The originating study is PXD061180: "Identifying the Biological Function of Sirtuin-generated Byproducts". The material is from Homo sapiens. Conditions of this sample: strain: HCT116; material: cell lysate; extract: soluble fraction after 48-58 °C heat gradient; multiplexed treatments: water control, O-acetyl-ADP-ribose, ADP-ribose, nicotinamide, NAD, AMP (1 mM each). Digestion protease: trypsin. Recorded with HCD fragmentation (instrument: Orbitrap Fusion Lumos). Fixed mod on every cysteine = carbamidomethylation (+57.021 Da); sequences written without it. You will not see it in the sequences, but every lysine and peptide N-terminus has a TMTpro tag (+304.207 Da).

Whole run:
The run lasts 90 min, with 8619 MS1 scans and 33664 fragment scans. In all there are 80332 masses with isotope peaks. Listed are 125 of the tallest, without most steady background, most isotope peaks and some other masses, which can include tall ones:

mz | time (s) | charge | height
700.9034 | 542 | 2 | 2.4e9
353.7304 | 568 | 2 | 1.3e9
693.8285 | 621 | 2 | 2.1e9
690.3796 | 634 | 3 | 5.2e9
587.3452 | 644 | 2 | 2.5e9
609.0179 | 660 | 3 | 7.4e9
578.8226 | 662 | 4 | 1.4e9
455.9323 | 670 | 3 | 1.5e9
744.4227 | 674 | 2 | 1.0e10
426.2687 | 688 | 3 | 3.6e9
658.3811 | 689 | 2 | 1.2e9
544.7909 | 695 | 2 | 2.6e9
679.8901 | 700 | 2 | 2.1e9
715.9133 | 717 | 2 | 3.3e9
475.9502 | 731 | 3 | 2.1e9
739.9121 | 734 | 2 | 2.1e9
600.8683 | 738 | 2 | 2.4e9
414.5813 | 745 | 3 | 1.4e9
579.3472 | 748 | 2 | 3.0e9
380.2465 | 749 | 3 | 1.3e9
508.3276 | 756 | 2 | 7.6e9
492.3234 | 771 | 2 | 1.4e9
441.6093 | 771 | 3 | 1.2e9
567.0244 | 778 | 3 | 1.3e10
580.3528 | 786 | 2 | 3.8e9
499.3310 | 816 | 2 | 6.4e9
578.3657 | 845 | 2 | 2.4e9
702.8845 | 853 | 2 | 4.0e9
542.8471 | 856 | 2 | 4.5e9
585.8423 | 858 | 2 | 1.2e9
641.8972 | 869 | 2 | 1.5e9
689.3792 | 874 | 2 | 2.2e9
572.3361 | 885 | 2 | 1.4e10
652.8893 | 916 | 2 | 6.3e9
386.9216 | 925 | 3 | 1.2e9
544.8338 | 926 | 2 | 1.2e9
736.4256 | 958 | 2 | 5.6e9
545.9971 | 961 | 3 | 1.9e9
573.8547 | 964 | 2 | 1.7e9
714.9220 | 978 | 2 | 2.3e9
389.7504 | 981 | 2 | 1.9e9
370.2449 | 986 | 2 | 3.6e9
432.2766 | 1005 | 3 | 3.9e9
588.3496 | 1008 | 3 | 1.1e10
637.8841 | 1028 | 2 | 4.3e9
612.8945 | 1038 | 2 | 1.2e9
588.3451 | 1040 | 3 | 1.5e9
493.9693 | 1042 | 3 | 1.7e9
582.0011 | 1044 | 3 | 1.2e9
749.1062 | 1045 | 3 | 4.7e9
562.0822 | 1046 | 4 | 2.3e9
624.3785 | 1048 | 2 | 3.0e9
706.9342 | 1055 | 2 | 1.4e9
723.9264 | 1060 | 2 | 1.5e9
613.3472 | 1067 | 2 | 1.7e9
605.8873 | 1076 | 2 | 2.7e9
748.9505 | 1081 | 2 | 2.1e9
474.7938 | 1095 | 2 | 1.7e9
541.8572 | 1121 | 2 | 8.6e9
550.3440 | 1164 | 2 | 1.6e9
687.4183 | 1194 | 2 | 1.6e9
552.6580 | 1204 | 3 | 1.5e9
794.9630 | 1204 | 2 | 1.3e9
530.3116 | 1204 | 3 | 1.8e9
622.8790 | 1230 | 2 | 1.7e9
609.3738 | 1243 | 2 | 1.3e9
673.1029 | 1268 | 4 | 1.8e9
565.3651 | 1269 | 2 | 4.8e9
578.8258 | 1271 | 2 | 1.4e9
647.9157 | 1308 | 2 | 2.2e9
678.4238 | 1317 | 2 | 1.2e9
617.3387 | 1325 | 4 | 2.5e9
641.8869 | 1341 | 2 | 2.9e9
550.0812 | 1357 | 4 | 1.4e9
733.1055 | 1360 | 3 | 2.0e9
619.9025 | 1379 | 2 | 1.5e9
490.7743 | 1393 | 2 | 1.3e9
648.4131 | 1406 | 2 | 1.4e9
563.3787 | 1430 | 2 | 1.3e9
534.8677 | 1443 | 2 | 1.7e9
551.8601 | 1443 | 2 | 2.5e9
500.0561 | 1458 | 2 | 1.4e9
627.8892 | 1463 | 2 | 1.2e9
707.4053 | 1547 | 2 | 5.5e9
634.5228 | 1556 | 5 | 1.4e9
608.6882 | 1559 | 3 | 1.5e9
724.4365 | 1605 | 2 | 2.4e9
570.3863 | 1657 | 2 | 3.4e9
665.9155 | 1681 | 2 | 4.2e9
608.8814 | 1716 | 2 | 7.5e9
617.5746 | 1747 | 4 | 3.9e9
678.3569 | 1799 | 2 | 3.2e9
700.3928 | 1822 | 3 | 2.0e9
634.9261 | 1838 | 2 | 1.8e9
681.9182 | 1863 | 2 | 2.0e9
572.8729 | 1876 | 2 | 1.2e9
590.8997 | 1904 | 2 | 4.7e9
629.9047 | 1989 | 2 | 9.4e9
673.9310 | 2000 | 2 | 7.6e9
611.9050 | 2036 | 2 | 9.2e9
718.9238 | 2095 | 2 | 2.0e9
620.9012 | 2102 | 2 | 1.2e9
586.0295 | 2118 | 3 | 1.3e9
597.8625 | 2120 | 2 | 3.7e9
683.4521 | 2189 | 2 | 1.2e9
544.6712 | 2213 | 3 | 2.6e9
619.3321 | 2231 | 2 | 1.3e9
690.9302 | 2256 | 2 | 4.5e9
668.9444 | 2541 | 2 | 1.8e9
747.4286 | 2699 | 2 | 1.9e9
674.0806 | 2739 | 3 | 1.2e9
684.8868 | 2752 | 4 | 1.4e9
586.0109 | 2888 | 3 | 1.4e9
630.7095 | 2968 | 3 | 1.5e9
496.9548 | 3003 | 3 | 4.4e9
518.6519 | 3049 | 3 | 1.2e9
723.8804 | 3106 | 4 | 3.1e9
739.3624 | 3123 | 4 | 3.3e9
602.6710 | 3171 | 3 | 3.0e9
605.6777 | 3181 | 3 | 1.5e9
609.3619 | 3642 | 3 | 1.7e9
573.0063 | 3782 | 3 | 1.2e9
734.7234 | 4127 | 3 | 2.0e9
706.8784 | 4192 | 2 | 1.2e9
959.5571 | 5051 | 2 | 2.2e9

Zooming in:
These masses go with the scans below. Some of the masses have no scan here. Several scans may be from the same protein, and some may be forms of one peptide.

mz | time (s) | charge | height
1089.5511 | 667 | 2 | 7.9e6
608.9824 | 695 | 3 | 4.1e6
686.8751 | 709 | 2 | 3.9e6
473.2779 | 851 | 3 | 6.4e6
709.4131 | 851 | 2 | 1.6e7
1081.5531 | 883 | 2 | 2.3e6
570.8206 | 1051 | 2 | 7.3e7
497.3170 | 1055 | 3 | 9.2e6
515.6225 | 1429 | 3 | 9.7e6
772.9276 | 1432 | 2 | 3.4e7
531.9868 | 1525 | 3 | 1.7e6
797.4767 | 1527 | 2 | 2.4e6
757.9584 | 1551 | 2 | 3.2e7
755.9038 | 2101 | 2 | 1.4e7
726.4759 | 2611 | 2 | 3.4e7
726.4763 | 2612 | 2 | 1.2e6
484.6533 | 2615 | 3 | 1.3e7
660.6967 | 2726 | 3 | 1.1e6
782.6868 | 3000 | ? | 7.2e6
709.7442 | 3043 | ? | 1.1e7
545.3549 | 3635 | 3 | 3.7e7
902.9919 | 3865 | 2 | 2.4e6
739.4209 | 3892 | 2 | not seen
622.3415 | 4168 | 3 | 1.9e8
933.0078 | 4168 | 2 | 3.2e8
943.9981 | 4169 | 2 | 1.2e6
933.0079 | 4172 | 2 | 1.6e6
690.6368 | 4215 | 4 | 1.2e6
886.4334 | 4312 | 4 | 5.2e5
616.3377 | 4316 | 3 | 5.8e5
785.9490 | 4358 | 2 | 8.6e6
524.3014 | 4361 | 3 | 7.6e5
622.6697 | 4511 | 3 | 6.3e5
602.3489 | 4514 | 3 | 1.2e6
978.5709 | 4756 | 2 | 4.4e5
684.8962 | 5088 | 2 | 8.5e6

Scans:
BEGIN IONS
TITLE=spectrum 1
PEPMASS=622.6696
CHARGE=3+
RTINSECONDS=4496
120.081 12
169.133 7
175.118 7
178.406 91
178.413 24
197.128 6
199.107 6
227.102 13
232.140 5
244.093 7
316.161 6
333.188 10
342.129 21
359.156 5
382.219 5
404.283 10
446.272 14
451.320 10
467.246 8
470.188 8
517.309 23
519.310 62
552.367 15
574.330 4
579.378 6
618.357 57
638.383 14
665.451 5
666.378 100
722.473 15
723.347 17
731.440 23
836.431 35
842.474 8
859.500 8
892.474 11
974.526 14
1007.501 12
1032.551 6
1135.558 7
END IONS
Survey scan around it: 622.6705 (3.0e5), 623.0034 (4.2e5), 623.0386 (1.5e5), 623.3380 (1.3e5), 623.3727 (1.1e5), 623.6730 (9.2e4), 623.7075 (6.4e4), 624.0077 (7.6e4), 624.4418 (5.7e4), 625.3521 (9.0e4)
Identified fragments:
y1 175.118
y2 232.140
y3 333.188
y4 446.272
y5 517.309
y6 618.357
y7 731.440
y8 859.500
y9 974.526
b1 404.283
b2 519.310
b3 666.378
b5 892.474
b6 1007.501
b7 1135.558
y3-NH3 316.161
y8-NH3 842.474
y13-NH3^2 723.347
a3 638.383
PQ(deam)-CO internal 199.107
PQ(deam) internal 227.102
DQ internal 244.093
PQ(deam)D internal 342.129
PQ(deam)DQ internal 470.188
F immonium 120.081
Shortlist:
  VDFPQ(deam)DQLTALTGR	almost certain, 99%

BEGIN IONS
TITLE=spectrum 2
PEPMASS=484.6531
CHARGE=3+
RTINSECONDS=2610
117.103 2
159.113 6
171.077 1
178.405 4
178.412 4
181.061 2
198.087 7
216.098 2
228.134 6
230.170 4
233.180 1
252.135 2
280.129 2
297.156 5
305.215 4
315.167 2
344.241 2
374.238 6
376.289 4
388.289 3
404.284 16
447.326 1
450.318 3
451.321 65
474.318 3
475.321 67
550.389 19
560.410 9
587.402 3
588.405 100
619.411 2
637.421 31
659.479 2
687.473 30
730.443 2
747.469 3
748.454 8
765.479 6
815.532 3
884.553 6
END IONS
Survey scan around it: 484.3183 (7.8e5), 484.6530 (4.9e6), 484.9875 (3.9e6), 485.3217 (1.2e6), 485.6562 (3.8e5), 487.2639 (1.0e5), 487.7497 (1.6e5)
Identified fragments:
y1 451.321
y2 550.389
y3 637.421
y4 765.479
b1 404.284
b2 475.321
b3 588.405
b4 687.473
b5 815.532
y3-H2O 619.411
y4-H2O 747.469
y4-NH3 748.454
y4-H2O^2 374.238
b6-H2O 884.553
a1 376.289
a2 447.326
a3 560.410
a4 659.479
QS-H2O internal 198.087
QS internal 216.098
VQ internal 228.134
VQS-H2O internal 297.156
VQS internal 315.167
intact tag 305.215
Shortlist:
  VAIVQSVK	almost certain, 99%

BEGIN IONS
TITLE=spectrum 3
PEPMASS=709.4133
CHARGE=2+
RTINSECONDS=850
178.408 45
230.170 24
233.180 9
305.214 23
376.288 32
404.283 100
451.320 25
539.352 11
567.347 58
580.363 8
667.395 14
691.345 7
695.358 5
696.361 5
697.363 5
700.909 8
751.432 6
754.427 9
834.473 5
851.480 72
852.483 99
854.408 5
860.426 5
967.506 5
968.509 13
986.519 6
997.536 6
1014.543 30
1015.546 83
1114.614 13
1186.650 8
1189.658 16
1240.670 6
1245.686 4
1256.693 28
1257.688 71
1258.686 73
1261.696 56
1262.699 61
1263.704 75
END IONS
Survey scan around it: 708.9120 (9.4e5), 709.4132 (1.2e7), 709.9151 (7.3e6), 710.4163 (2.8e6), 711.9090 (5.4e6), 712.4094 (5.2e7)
Identified fragments:
y1 451.320
y2 580.363
y3 667.395
y4 754.427
y5 851.480
y6 1014.543
b1 404.283
b2 567.347
b4 751.432
b6 967.506
a1 376.288
a2 539.352
intact tag 305.214
Shortlist:
  VYPSSEK	almost certain, 99%

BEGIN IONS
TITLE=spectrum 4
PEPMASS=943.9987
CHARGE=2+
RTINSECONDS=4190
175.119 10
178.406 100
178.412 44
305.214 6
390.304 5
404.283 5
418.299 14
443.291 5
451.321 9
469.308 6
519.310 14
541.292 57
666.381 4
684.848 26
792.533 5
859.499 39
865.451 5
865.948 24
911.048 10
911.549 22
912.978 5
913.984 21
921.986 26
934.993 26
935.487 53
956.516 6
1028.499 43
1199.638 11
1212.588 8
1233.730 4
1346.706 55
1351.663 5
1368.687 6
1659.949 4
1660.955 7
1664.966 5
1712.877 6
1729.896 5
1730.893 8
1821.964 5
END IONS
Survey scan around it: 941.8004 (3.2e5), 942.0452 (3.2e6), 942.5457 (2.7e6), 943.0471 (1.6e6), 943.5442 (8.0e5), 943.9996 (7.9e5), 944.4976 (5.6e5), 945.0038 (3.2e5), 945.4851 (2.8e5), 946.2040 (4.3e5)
Identified fragments:
y1 175.119
y8 859.499
y11 1199.638
y12 1346.706
b1 404.283
b2 541.292
b6 1028.499
b13 1712.877
y9-H2O 956.516
precursor-H2O^2 934.993
precursor-NH3^2 935.487
intact tag 305.214
Shortlist:
  VDFPQDQLTALTGR and a sodium ion in place of a proton (+21.982 Da), position not fixed by the fragments	about even, 40%

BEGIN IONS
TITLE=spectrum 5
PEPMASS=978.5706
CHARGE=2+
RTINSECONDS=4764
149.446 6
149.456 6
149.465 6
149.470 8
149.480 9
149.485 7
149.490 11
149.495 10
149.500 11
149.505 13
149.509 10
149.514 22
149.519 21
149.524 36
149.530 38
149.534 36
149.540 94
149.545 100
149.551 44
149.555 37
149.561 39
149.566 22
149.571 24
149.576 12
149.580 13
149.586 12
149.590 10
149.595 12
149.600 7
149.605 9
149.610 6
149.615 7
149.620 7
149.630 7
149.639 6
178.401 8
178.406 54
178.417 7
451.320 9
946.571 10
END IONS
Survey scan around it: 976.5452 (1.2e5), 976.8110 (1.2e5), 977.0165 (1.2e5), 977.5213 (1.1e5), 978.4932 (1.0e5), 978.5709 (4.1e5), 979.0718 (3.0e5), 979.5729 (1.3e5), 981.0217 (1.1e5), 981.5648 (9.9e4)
Identified fragments:
y1 451.320
y6-H2O 946.571
Shortlist:
  IDM(ox)LQAEVTALK	about even, 60%

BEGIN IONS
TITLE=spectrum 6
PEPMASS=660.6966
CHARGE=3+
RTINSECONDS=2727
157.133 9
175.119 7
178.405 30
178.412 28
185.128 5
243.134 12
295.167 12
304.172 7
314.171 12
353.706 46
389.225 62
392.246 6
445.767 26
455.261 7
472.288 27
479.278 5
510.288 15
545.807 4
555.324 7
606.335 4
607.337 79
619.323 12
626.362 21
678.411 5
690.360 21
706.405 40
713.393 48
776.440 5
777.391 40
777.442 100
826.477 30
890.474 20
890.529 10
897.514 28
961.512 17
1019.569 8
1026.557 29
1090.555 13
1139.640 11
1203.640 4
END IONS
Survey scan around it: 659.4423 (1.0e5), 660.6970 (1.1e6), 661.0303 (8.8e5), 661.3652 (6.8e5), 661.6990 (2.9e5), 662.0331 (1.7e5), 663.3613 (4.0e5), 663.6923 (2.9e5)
Identified fragments:
y1 175.119
y4 472.288
y5 619.323
y6 690.360
y7 777.391
y8 890.474
y9 961.512
y10 1090.555
y11 1203.640
b1 392.246
b2 479.278
b3 607.337
b4 706.405
b5 777.442
b6 890.529
b7 1019.569
y4-NH3 455.261
y5-CH4SO 555.324
y6-CH4SO 626.362
y7-CH4SO 713.393
y8-CH4SO 826.477
y9-CH4SO 897.514
y10-CH4SO 1026.557
y11-CH4SO 1139.640
a4 678.411
AI-CO internal 157.133
AI internal 185.128
IE internal 243.134
AIE internal 314.171
Shortlist:
  SSQVAIEALSAM(ox)PTVR	almost certain, 99%

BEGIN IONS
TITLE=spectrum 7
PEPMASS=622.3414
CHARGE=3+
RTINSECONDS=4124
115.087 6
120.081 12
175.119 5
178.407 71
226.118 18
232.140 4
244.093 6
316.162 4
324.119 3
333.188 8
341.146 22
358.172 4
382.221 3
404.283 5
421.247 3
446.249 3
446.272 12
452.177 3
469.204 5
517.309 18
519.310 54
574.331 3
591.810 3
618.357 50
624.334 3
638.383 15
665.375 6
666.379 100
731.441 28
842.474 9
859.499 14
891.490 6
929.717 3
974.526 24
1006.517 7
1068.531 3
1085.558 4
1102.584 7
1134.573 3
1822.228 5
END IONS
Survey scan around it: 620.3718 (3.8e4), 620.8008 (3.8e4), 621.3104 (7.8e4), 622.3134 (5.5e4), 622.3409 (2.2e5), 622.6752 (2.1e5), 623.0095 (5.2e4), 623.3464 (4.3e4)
Against scan 1, the neutral mass is about 0.98 Da lighter. The peaks in common include scan 1's y2, y3, y4, y5, y6, y7, y8 and y9. Shifted by that mass: that scan's b5 to 891.490, b6 to 1006.517, b7 to 1134.573.
Identified fragments:
y1 175.119
y2 232.140
y3 333.188
y4 446.272
y5 517.309
y6 618.357
y7 731.441
y8 859.499
y9 974.526
y10 1102.584
b1 404.283
b2 519.310
b3 666.379
b5 891.490
b6 1006.517
b7 1134.573
y3-NH3 316.162
y8-NH3 842.474
y8-H2O^2 421.247
y10-NH3 1085.558
y11-NH3^2 591.810
a3 638.383
PQ internal 226.118
QD internal 244.093
PQD internal 341.146
PQDQ internal 469.204
F immonium 120.081
Shortlist:
  VDFPQDQLTALTGR	almost certain, 99%

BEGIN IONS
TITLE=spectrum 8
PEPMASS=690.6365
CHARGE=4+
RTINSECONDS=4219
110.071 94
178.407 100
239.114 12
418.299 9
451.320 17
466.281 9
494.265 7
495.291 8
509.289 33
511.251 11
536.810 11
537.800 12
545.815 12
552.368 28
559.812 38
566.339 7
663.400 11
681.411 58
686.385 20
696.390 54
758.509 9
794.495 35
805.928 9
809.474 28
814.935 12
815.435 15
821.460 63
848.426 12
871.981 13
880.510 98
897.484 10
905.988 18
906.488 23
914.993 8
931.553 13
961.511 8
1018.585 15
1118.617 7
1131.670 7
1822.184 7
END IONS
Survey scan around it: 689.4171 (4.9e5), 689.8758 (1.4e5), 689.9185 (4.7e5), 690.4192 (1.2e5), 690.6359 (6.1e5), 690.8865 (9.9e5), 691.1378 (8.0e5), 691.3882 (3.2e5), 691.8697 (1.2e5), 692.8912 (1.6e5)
Identified fragments:
y1 451.320
y2 552.368
y3 681.411
y4 794.495
y5 931.553
y5^2 466.281
y6 1018.585
y7 1131.670
y7^2 566.339
y13^2 821.460
y14^2 871.981
b1 418.299
b3 696.390
b4 809.474
b5 880.510
b6^2 509.289
b7 1118.617
b7^2 559.812
b10^2 686.385
b13^2 814.935
b15^2 914.993
y3-H2O 663.400
b13-H2O^2 805.928
b15-H2O^2 905.988
HT internal 239.114
PGVAAD internal 511.251
H immonium 110.071
b13^2 13C 815.435
b15-H2O^2 13C 906.488
Shortlist:
  LYDIAHTPGVAADLSHIETK	almost certain, 99%

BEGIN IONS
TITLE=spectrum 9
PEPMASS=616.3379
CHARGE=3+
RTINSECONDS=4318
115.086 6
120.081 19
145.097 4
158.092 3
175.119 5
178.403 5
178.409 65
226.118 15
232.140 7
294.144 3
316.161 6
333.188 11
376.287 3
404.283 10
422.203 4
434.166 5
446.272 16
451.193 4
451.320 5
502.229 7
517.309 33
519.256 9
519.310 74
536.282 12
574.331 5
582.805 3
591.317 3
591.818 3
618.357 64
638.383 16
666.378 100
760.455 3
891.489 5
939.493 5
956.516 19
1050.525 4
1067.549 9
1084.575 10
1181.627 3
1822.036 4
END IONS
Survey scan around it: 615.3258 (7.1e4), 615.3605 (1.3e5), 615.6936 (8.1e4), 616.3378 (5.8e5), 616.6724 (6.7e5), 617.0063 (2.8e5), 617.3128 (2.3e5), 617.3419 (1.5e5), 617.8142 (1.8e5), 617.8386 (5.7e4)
Against scan 7, the neutral mass is about 18.01 Da lighter. Shared peaks include scan 7's b3, b5, y1, y2, y3, y4, y5 and y6. Moved by the same mass: that scan's y9 to 956.516, y10 to 1084.575.
Identified fragments:
y1 175.119
y2 232.140
y3 333.188
y4 446.272
y5 517.309
y6 618.357
y9 956.516
y10 1084.575
y11 1181.627
y11^2 591.317
b1 404.283
b2 519.310
b3 666.378
b5 891.489
y1-NH3 158.092
y3-NH3 316.161
y9-NH3 939.493
y10-NH3 1067.549
y11-NH3^2 582.805
a1 376.287
a3 638.383
PQ internal 226.118
PQD(-h2o)Q internal 451.193
F immonium 120.081
y11^2 13C 591.818
Shortlist:
  VDFPQD(-h2o)QLTALTGR	highly likely, 85%

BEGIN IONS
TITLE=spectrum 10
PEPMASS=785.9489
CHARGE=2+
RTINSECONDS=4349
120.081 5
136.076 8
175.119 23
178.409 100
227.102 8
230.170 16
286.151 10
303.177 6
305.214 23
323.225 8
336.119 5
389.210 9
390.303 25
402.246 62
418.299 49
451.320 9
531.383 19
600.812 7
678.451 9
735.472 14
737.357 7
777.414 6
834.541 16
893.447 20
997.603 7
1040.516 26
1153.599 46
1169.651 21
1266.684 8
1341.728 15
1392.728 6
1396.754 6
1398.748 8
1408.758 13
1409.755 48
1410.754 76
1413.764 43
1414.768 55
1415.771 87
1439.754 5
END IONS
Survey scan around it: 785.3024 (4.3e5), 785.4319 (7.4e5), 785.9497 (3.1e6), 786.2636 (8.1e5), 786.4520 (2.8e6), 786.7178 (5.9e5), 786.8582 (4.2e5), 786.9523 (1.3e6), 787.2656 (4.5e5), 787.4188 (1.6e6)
Identified fragments:
y1 175.119
y2 303.177
y3 402.246
y6 737.357
y8 893.447
y9 1040.516
y10 1153.599
b1 418.299
b2 531.383
b3 678.451
b4 735.472
b5 834.541
b6 997.603
b8 1169.651
y2-NH3 286.151
a1 390.303
YGD internal 336.119
F immonium 120.081
Y immonium 136.076
intact tag 305.214
Shortlist:
  ILFGVYGDVQR	almost certain, 99%

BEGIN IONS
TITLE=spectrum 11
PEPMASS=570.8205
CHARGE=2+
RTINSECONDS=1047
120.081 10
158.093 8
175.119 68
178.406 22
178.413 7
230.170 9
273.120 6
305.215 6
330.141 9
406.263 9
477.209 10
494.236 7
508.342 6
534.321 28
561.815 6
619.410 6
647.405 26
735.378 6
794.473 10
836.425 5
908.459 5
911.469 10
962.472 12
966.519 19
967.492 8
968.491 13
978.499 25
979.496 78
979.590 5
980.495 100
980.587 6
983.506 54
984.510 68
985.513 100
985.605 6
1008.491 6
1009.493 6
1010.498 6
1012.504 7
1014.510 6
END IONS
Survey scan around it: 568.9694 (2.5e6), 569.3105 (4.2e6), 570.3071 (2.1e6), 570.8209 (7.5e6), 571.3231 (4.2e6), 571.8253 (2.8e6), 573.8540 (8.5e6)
Identified fragments:
y1 175.119
y4 494.236
y6 735.378
b1 406.263
b2 534.321
b3 647.405
b4 794.473
b6 966.519
y1-NH3 158.093
y2-NH3 273.120
y3-NH3 330.141
y4-NH3 477.209
a3 619.410
precursor-H2O^2 561.815
F immonium 120.081
intact tag 305.215
Shortlist:
  TQIFGDR	almost certain, 99%

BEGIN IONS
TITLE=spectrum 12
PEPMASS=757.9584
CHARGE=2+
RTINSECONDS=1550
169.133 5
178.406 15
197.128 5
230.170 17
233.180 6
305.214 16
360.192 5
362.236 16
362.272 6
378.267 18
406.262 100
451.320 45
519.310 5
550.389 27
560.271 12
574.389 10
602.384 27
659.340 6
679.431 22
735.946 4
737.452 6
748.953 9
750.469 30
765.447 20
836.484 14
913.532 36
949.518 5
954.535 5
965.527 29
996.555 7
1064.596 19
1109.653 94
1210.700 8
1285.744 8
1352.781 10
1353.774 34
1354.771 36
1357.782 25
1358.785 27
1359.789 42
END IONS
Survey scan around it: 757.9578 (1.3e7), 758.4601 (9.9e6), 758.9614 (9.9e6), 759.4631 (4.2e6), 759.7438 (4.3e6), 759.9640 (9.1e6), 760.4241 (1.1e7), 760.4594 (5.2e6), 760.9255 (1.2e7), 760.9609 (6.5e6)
Identified fragments:
y1 451.320
y2 550.389
y3 679.431
y4 750.469
y5 913.532
y7 1109.653
b1 406.262
b3 602.384
b4 765.447
b5 836.484
b6 965.527
b7 1064.596
a1 378.267
a3 574.389
a4 737.452
precursor-H2O^2 748.953
PV-CO internal 169.133
PV internal 197.128
PVY internal 360.192
PVYAE internal 560.271
PVYAEV internal 659.340
intact tag 305.214
Shortlist:
  TPVYAEVK	almost certain, 99%

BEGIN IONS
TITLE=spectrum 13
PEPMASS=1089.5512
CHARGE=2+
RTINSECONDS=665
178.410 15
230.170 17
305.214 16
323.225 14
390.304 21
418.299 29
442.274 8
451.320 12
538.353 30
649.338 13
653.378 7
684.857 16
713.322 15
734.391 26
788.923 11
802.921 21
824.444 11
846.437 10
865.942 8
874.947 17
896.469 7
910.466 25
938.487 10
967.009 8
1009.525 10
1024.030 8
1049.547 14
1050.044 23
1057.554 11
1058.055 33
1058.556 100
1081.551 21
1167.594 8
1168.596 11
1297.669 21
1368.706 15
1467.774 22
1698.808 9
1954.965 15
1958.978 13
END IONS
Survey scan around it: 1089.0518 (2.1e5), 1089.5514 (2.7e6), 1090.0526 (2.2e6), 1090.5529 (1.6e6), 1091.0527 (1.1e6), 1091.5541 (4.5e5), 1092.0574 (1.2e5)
Identified fragments:
y1 451.320
y2 538.353
y3 653.378
y5 824.444
y6 938.487
y7 1009.525
y9 1167.594
b1 418.299
a1 390.304
precursor-CH4SO^2 1057.554
intact tag 305.214
y9 13C 1168.596
Shortlist:
  IM(ox)SSNSASAANGNDSK	almost certain, 99%

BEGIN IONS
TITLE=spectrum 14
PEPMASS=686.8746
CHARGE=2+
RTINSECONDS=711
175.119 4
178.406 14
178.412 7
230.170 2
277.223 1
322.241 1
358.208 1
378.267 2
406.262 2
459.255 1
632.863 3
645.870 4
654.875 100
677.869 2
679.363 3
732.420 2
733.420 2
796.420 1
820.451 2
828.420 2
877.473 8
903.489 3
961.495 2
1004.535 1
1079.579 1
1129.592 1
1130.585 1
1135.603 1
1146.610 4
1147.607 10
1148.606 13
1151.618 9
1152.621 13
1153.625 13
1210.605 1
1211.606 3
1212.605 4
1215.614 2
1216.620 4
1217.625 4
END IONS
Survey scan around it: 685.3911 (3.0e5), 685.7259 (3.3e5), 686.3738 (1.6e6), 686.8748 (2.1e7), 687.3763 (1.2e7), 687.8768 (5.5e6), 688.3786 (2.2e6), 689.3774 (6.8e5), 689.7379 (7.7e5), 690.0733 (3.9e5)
Identified fragments:
y1 175.119
y7 733.420
y8 820.451
b1 406.262
b5 796.420
y3-NH3 358.208
y4-NH3 459.255
y9-CH4SO 903.489
b5-CH4SO 732.420
a1 378.267
precursor-CH4SO^2 654.875
precursor-H2O^2 677.869
Shortlist:
  TM(ox)SGVTTSLR	highly likely, 90%

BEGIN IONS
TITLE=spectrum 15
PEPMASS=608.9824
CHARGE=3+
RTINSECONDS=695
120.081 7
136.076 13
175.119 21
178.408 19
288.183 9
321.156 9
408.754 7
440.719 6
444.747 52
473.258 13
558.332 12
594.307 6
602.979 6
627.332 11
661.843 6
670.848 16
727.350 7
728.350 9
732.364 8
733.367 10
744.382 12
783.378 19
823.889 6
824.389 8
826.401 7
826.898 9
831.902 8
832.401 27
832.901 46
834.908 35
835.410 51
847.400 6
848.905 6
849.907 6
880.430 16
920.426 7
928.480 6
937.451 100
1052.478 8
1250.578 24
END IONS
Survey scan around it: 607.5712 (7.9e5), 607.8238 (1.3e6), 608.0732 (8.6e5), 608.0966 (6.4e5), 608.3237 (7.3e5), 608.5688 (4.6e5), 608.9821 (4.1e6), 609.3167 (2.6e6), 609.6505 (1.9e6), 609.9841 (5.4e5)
Identified fragments:
y1 175.119
y6 783.378
y7 880.430
y7^2 440.719
y8 937.451
y9 1052.478
y11 1250.578
b2^2 288.183
b5^2 444.747
b6^2 473.258
b9^2 627.332
b10^2 670.848
b11^2 744.382
y2-NH3 321.156
y8-NH3 920.426
b2-NH3 558.332
b6-NH3 928.480
b10-H2O^2 661.843
precursor-H2O^3 602.979
F immonium 120.081
Y immonium 136.076
Shortlist:
  NRPTDGPPNSFYR	almost certain, 99%

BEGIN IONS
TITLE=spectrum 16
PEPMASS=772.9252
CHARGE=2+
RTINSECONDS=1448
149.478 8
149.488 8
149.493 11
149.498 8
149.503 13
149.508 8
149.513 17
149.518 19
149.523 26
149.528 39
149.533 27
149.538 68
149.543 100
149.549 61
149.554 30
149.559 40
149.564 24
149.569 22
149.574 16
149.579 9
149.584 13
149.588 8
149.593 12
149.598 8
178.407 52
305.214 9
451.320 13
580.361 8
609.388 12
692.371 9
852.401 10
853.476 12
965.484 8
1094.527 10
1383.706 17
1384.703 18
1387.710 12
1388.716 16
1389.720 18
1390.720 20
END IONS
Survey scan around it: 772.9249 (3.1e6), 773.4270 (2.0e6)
Identified fragments:
y1 451.320
y2 580.361
y4 853.476
b3 692.371
b4 852.401
b5 965.484
b6 1094.527
intact tag 305.214
Shortlist:
  CNICIEK	highly likely, 90%

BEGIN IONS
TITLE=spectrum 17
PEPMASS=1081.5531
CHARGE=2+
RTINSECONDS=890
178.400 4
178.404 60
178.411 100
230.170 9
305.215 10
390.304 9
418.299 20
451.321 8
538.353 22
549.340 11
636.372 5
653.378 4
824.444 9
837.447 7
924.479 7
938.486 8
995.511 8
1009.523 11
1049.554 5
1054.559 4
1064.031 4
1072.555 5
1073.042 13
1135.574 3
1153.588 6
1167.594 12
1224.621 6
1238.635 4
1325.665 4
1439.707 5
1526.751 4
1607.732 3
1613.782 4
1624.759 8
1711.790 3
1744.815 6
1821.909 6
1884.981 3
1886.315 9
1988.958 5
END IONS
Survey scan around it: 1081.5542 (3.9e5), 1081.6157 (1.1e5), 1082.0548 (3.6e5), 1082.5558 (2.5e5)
Relative to scan 13, the neutral mass is about 16.00 Da lighter. The peaks in common include that scan's b1, y1, y2, y3, y5, y6, y7 and y9.
Identified fragments:
y1 451.321
y2 538.353
y3 653.378
y5 824.444
y6 938.486
y7 1009.523
y9 1167.594
y10 1238.635
y11 1325.665
y12 1439.707
y13 1526.751
y14 1613.782
y15 1744.815
b1 418.299
b2 549.340
b3 636.372
b5 837.447
b6 924.479
b7 995.511
b9 1153.588
b10 1224.621
b14 1624.759
b15 1711.790
b9-H2O 1135.574
b14-NH3 1607.732
a1 390.304
precursor-H2O^2 1072.555
precursor-NH3^2 1073.042
intact tag 305.215
Shortlist:
  IMSSNSASAANGNDSK	almost certain, 99%

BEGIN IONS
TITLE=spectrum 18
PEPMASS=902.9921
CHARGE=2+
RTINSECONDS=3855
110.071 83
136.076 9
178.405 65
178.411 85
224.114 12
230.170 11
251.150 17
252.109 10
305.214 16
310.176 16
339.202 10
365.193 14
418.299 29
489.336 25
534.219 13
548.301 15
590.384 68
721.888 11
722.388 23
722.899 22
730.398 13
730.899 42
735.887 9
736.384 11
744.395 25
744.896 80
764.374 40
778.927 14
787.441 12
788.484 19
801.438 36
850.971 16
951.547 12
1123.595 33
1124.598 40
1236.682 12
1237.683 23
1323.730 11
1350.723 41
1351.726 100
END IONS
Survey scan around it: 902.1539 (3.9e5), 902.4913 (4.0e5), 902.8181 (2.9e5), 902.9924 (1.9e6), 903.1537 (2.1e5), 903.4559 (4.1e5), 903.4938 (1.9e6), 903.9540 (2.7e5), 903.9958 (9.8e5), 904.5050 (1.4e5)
Identified fragments:
b1 418.299
b2 489.336
b3 590.384
b5 788.484
b6 951.547
b8 1123.595
b9 1236.682
b10 1350.723
b11^2 744.395
b11-NH3^2 735.887
LNH internal 365.193
PTYGD internal 534.219
H immonium 110.071
Y immonium 136.076
intact tag 305.214
b11-NH3^2 13C 736.384
b8 13C 1124.598
Shortlist:
  LATPTYGDLNHLVS	almost certain, 99%

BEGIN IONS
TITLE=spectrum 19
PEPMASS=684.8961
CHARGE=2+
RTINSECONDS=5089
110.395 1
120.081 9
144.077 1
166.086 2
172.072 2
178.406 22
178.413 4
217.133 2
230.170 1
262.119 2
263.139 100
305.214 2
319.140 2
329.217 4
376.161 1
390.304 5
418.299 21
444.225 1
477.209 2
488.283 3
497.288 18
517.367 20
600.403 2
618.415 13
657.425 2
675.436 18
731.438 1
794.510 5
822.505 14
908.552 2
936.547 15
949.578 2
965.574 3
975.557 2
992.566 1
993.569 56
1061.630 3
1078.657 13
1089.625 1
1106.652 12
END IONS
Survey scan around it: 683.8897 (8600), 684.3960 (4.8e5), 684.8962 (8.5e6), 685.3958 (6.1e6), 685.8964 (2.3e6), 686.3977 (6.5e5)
Identified fragments:
y1 166.086
y2 263.139
b1 418.299
b2 517.367
b3 618.415
b4 675.436
b5 822.505
b6 936.547
b7 993.569
b8 1106.652
b3-H2O 600.403
b4-H2O 657.425
b7-H2O 975.557
b8-NH3 1089.625
a1 390.304
a5 794.510
a6 908.552
a7 965.574
a8 1078.657
NG-CO internal 144.077
NG internal 172.072
FN internal 262.119
GFN internal 319.140
GFNG internal 376.161
F immonium 120.081
intact tag 305.214
Shortlist:
  IVTGFNGIPF	almost certain, 99%

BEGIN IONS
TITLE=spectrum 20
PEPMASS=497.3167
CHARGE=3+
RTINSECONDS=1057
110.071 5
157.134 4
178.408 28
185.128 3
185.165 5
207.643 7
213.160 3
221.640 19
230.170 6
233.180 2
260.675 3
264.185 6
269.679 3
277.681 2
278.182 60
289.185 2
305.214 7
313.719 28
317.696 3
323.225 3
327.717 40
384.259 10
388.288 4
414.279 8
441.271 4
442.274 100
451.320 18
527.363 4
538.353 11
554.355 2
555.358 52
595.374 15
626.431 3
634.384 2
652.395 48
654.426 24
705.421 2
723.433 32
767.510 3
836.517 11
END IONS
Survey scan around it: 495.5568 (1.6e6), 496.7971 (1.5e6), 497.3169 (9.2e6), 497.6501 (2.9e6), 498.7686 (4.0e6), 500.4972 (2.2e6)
Identified fragments:
y1 451.320
y2 538.353
y2^2 269.679
y3 595.374
y4 652.395
y5 723.433
y6 836.517
b1 442.274
b1^2 221.640
b2 555.358
b2^2 278.182
b3 654.426
b3^2 327.717
b4 767.510
b4^2 384.259
y2-H2O^2 260.675
y3-H2O^2 289.185
y4-H2O 634.384
y4-H2O^2 317.696
y5-H2O 705.421
a1 414.279
a2 527.363
a3 626.431
LA-CO internal 157.134
LA internal 185.128
LV-CO internal 185.165
LV internal 213.160
H immonium 110.071
intact tag 305.214
Shortlist:
  HLVLAGGSK	almost certain, 99%

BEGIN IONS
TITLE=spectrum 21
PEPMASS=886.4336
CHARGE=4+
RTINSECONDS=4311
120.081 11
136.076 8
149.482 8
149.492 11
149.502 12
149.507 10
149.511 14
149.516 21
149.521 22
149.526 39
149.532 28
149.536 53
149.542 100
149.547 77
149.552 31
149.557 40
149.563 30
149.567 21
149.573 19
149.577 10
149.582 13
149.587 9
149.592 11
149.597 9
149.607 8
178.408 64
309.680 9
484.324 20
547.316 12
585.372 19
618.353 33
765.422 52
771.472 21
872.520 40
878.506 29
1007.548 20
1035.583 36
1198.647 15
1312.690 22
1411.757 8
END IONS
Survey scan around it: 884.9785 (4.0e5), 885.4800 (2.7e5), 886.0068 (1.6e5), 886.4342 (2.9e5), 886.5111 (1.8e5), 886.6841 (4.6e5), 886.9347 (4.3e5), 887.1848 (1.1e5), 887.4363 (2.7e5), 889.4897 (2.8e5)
Identified fragments:
y4 484.324
y5 585.372
y7 771.472
y8 872.520
y9 1035.583
y10 1198.647
y11 1312.690
y12 1411.757
b2 547.316
b3 618.353
b4 765.422
b5 878.506
b6 1007.548
F immonium 120.081
Y immonium 136.076
Shortlist:
  NQAFIEM(ox)NTEEAANTM(ox)VNYYTSVTPVLR	highly likely, 90%

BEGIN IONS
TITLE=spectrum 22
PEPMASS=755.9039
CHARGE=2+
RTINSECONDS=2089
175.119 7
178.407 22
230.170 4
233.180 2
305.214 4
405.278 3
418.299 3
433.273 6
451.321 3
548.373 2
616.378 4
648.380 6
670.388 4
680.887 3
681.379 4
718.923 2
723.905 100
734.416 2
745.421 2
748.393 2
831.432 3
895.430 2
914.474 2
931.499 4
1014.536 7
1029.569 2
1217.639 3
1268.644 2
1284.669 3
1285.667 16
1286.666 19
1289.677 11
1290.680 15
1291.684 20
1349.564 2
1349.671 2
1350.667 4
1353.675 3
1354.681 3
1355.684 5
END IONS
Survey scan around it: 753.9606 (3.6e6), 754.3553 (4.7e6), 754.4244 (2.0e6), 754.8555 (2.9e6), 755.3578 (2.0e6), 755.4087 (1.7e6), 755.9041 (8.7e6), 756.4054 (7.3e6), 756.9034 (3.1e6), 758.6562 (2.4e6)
Identified fragments:
y1 175.119
y6 616.378
y7 745.421
y8 931.499
b1 433.273
b4 895.430
y8-NH3 914.474
y9-CH4SO 1014.536
b4-CH4SO 831.432
a1 405.278
precursor-CH4SO^2 723.905
intact tag 305.214
Shortlist:
  QM(ox)WELSAVAR	highly likely, 90%

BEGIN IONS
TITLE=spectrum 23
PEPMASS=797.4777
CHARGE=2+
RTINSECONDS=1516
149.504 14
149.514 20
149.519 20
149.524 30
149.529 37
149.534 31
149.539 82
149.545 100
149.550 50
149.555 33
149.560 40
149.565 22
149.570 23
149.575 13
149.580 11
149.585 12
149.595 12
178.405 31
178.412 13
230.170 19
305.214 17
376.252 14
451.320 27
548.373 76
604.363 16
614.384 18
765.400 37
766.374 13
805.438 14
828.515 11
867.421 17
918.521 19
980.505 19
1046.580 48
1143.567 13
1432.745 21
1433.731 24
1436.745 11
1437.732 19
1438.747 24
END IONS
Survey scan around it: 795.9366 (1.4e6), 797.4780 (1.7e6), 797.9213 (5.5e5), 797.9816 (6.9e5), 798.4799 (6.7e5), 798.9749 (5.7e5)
Identified fragments:
y1 451.320
y2 548.373
b1 376.252
b3 604.363
b5 805.438
b6 918.521
b7 1046.580
intact tag 305.214
Shortlist:
  ALDNSLQPK	almost certain, 99%

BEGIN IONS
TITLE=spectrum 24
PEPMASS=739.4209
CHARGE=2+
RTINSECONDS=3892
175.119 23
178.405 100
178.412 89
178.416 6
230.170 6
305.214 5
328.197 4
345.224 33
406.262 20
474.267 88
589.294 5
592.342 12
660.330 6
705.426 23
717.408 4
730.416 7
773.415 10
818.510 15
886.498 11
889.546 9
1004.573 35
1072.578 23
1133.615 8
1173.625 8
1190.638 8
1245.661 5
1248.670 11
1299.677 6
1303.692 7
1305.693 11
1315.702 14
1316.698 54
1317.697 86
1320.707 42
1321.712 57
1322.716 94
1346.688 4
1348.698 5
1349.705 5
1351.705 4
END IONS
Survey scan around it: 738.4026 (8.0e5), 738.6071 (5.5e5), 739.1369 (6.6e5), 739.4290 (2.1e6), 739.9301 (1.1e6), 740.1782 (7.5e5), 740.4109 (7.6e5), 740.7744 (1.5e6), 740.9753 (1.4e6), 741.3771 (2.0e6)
Identified fragments:
y1 175.119
y3 345.224
y4 474.267
y5 589.294
y6 660.330
y7 773.415
y8 886.498
y9 1072.578
b1 406.262
b2 592.342
b3 705.426
b4 818.510
b5 889.546
b6 1004.573
b7 1133.615
b8 1190.638
y3-NH3 328.197
precursor-H2O^2 730.416
intact tag 305.214
Shortlist:
  TWLLADEGLR	almost certain, 99%

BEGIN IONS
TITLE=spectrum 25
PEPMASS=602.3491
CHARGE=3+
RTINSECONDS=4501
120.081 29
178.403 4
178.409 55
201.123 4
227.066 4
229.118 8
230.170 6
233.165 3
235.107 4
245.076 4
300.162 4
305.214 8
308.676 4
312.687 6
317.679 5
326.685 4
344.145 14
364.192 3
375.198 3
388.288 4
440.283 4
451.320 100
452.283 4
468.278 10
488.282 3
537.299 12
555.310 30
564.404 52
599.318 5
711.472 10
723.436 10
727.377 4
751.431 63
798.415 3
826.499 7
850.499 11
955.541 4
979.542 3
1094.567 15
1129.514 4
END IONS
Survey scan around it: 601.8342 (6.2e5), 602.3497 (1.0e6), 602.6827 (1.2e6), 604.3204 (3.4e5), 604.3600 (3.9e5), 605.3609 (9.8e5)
Identified fragments:
y1 451.320
y2 564.404
y3 711.472
y4 826.499
y5 955.541
b1 468.278
b2 555.310
b4 751.431
b5 850.499
b6 979.542
b7 1094.567
b2-H2O 537.299
a1 440.283
a4 723.436
VE-CO internal 201.123
ED-H2O internal 227.066
VE internal 229.118
ED internal 245.076
VED internal 344.145
F immonium 120.081
intact tag 305.214
Shortlist:
  YSPVVEDFIK	almost certain, 99%

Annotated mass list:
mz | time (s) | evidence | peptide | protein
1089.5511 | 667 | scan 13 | IM(ox)SSNSASAANGNDSK | PTBP1
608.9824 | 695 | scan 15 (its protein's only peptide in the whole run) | NRPTDGPPNSFYR | FBXW11 (rests on one peptide)
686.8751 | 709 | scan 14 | TM(ox)SGVTTSLR | TUBB3 (or a close relative)
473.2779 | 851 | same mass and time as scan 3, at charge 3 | VYPSSEK | PPP4R2
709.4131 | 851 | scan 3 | VYPSSEK | PPP4R2
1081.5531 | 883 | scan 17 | IMSSNSASAANGNDSK | PTBP1
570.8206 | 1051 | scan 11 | TQIFGDR | AGO2
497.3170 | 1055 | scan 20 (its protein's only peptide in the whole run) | HLVLAGGSK | SUPT5H (rests on one peptide)
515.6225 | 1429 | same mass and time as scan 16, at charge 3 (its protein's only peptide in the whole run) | CNICIEK | ARIH2 (rests on one peptide)
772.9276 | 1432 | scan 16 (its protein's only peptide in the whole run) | CNICIEK | ARIH2 (rests on one peptide)
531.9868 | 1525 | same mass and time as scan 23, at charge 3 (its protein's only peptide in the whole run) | ALDNSLQPK | TSEN54 (rests on one peptide)
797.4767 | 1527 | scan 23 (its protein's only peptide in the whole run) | ALDNSLQPK | TSEN54 (rests on one peptide)
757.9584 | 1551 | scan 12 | TPVYAEVK | AGO2 (or a close relative)
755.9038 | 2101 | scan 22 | QM(ox)WELSAVAR | ANXA6
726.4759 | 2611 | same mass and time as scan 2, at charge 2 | VAIVQSVK | ANXA6
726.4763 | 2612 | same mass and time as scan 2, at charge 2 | VAIVQSVK | ANXA6
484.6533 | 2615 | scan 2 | VAIVQSVK | ANXA6
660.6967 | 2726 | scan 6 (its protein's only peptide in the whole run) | SSQVAIEALSAM(ox)PTVR | TAP1 (rests on one peptide)
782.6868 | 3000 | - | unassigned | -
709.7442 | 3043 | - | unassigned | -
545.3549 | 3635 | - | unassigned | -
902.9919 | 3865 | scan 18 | LATPTYGDLNHLVS | TUBB3
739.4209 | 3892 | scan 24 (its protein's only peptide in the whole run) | TWLLADEGLR | RPAP1 (rests on one peptide)
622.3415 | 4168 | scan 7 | VDFPQDQLTALTGR | MDH2
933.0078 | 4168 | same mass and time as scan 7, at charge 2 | VDFPQDQLTALTGR | MDH2
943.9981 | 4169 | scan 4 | VDFPQDQLTALTGR with a sodium ion in place of a proton (+21.982 Da); the site is not settled (only a guess) | MDH2, if the peptide is right
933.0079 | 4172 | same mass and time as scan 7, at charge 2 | VDFPQDQLTALTGR | MDH2
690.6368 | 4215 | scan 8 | LYDIAHTPGVAADLSHIETK | MDH2
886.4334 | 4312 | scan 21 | NQAFIEM(ox)NTEEAANTM(ox)VNYYTSVTPVLR | PTBP1
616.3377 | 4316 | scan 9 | VDFPQD(-h2o)QLTALTGR | MDH2
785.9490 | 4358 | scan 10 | ILFGVYGDVQR | PTBP1
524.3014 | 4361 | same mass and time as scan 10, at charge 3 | ILFGVYGDVQR | PTBP1
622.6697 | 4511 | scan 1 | VDFPQ(deam)DQLTALTGR | MDH2
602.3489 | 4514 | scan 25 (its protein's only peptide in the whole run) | YSPVVEDFIK | SAAL1 (rests on one peptide)
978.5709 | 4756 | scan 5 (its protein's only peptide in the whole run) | IDM(ox)LQAEVTALK (uncertain) | RAB3IL1, if the peptide is right (rests on one peptide)
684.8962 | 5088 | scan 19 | IVTGFNGIPF | PPP4R2

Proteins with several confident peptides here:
- Scans 1, 7, 8 and 9: 2 peptides of Malate dehydrogenase, mitochondrial (MDH2, P40926). These scans cover residues 55-74 and 216-229 of its 338 residues. Scan 4 may belong here too.
- Scans 2 and 22: 2 peptides of Annexin A6 (ANXA6, P08133). These scans cover residues 341-350 and 591-598 of its 673 residues.
- Scans 3 and 19: 2 peptides of Serine/threonine-protein phosphatase 4 regulatory subunit 2 (PPP4R2, Q9NY27). These scans cover residues 90-99 and 135-141 of its 417 residues.
- Scans 10, 13, 17 and 21: 3 peptides of Polypyrimidine tract-binding protein 1 (PTBP1, P26599). These scans cover residues 30-45, 95-122 and 382-392 of its 557 residues.
- Scans 11 and 12: 2 peptides of Protein argonaute-2 (AGO2, Q9UKV8). These scans cover residues 84-90 and 526-533 of its 859 residues. 1 of the peptides could also come from a close relative.
- Scans 14 and 18: 2 peptides of Tubulin beta-3 chain (TUBB3, Q13509). These scans cover residues 217-230 and 232-241 of its 450 residues. 1 of the peptides could also come from a close relative.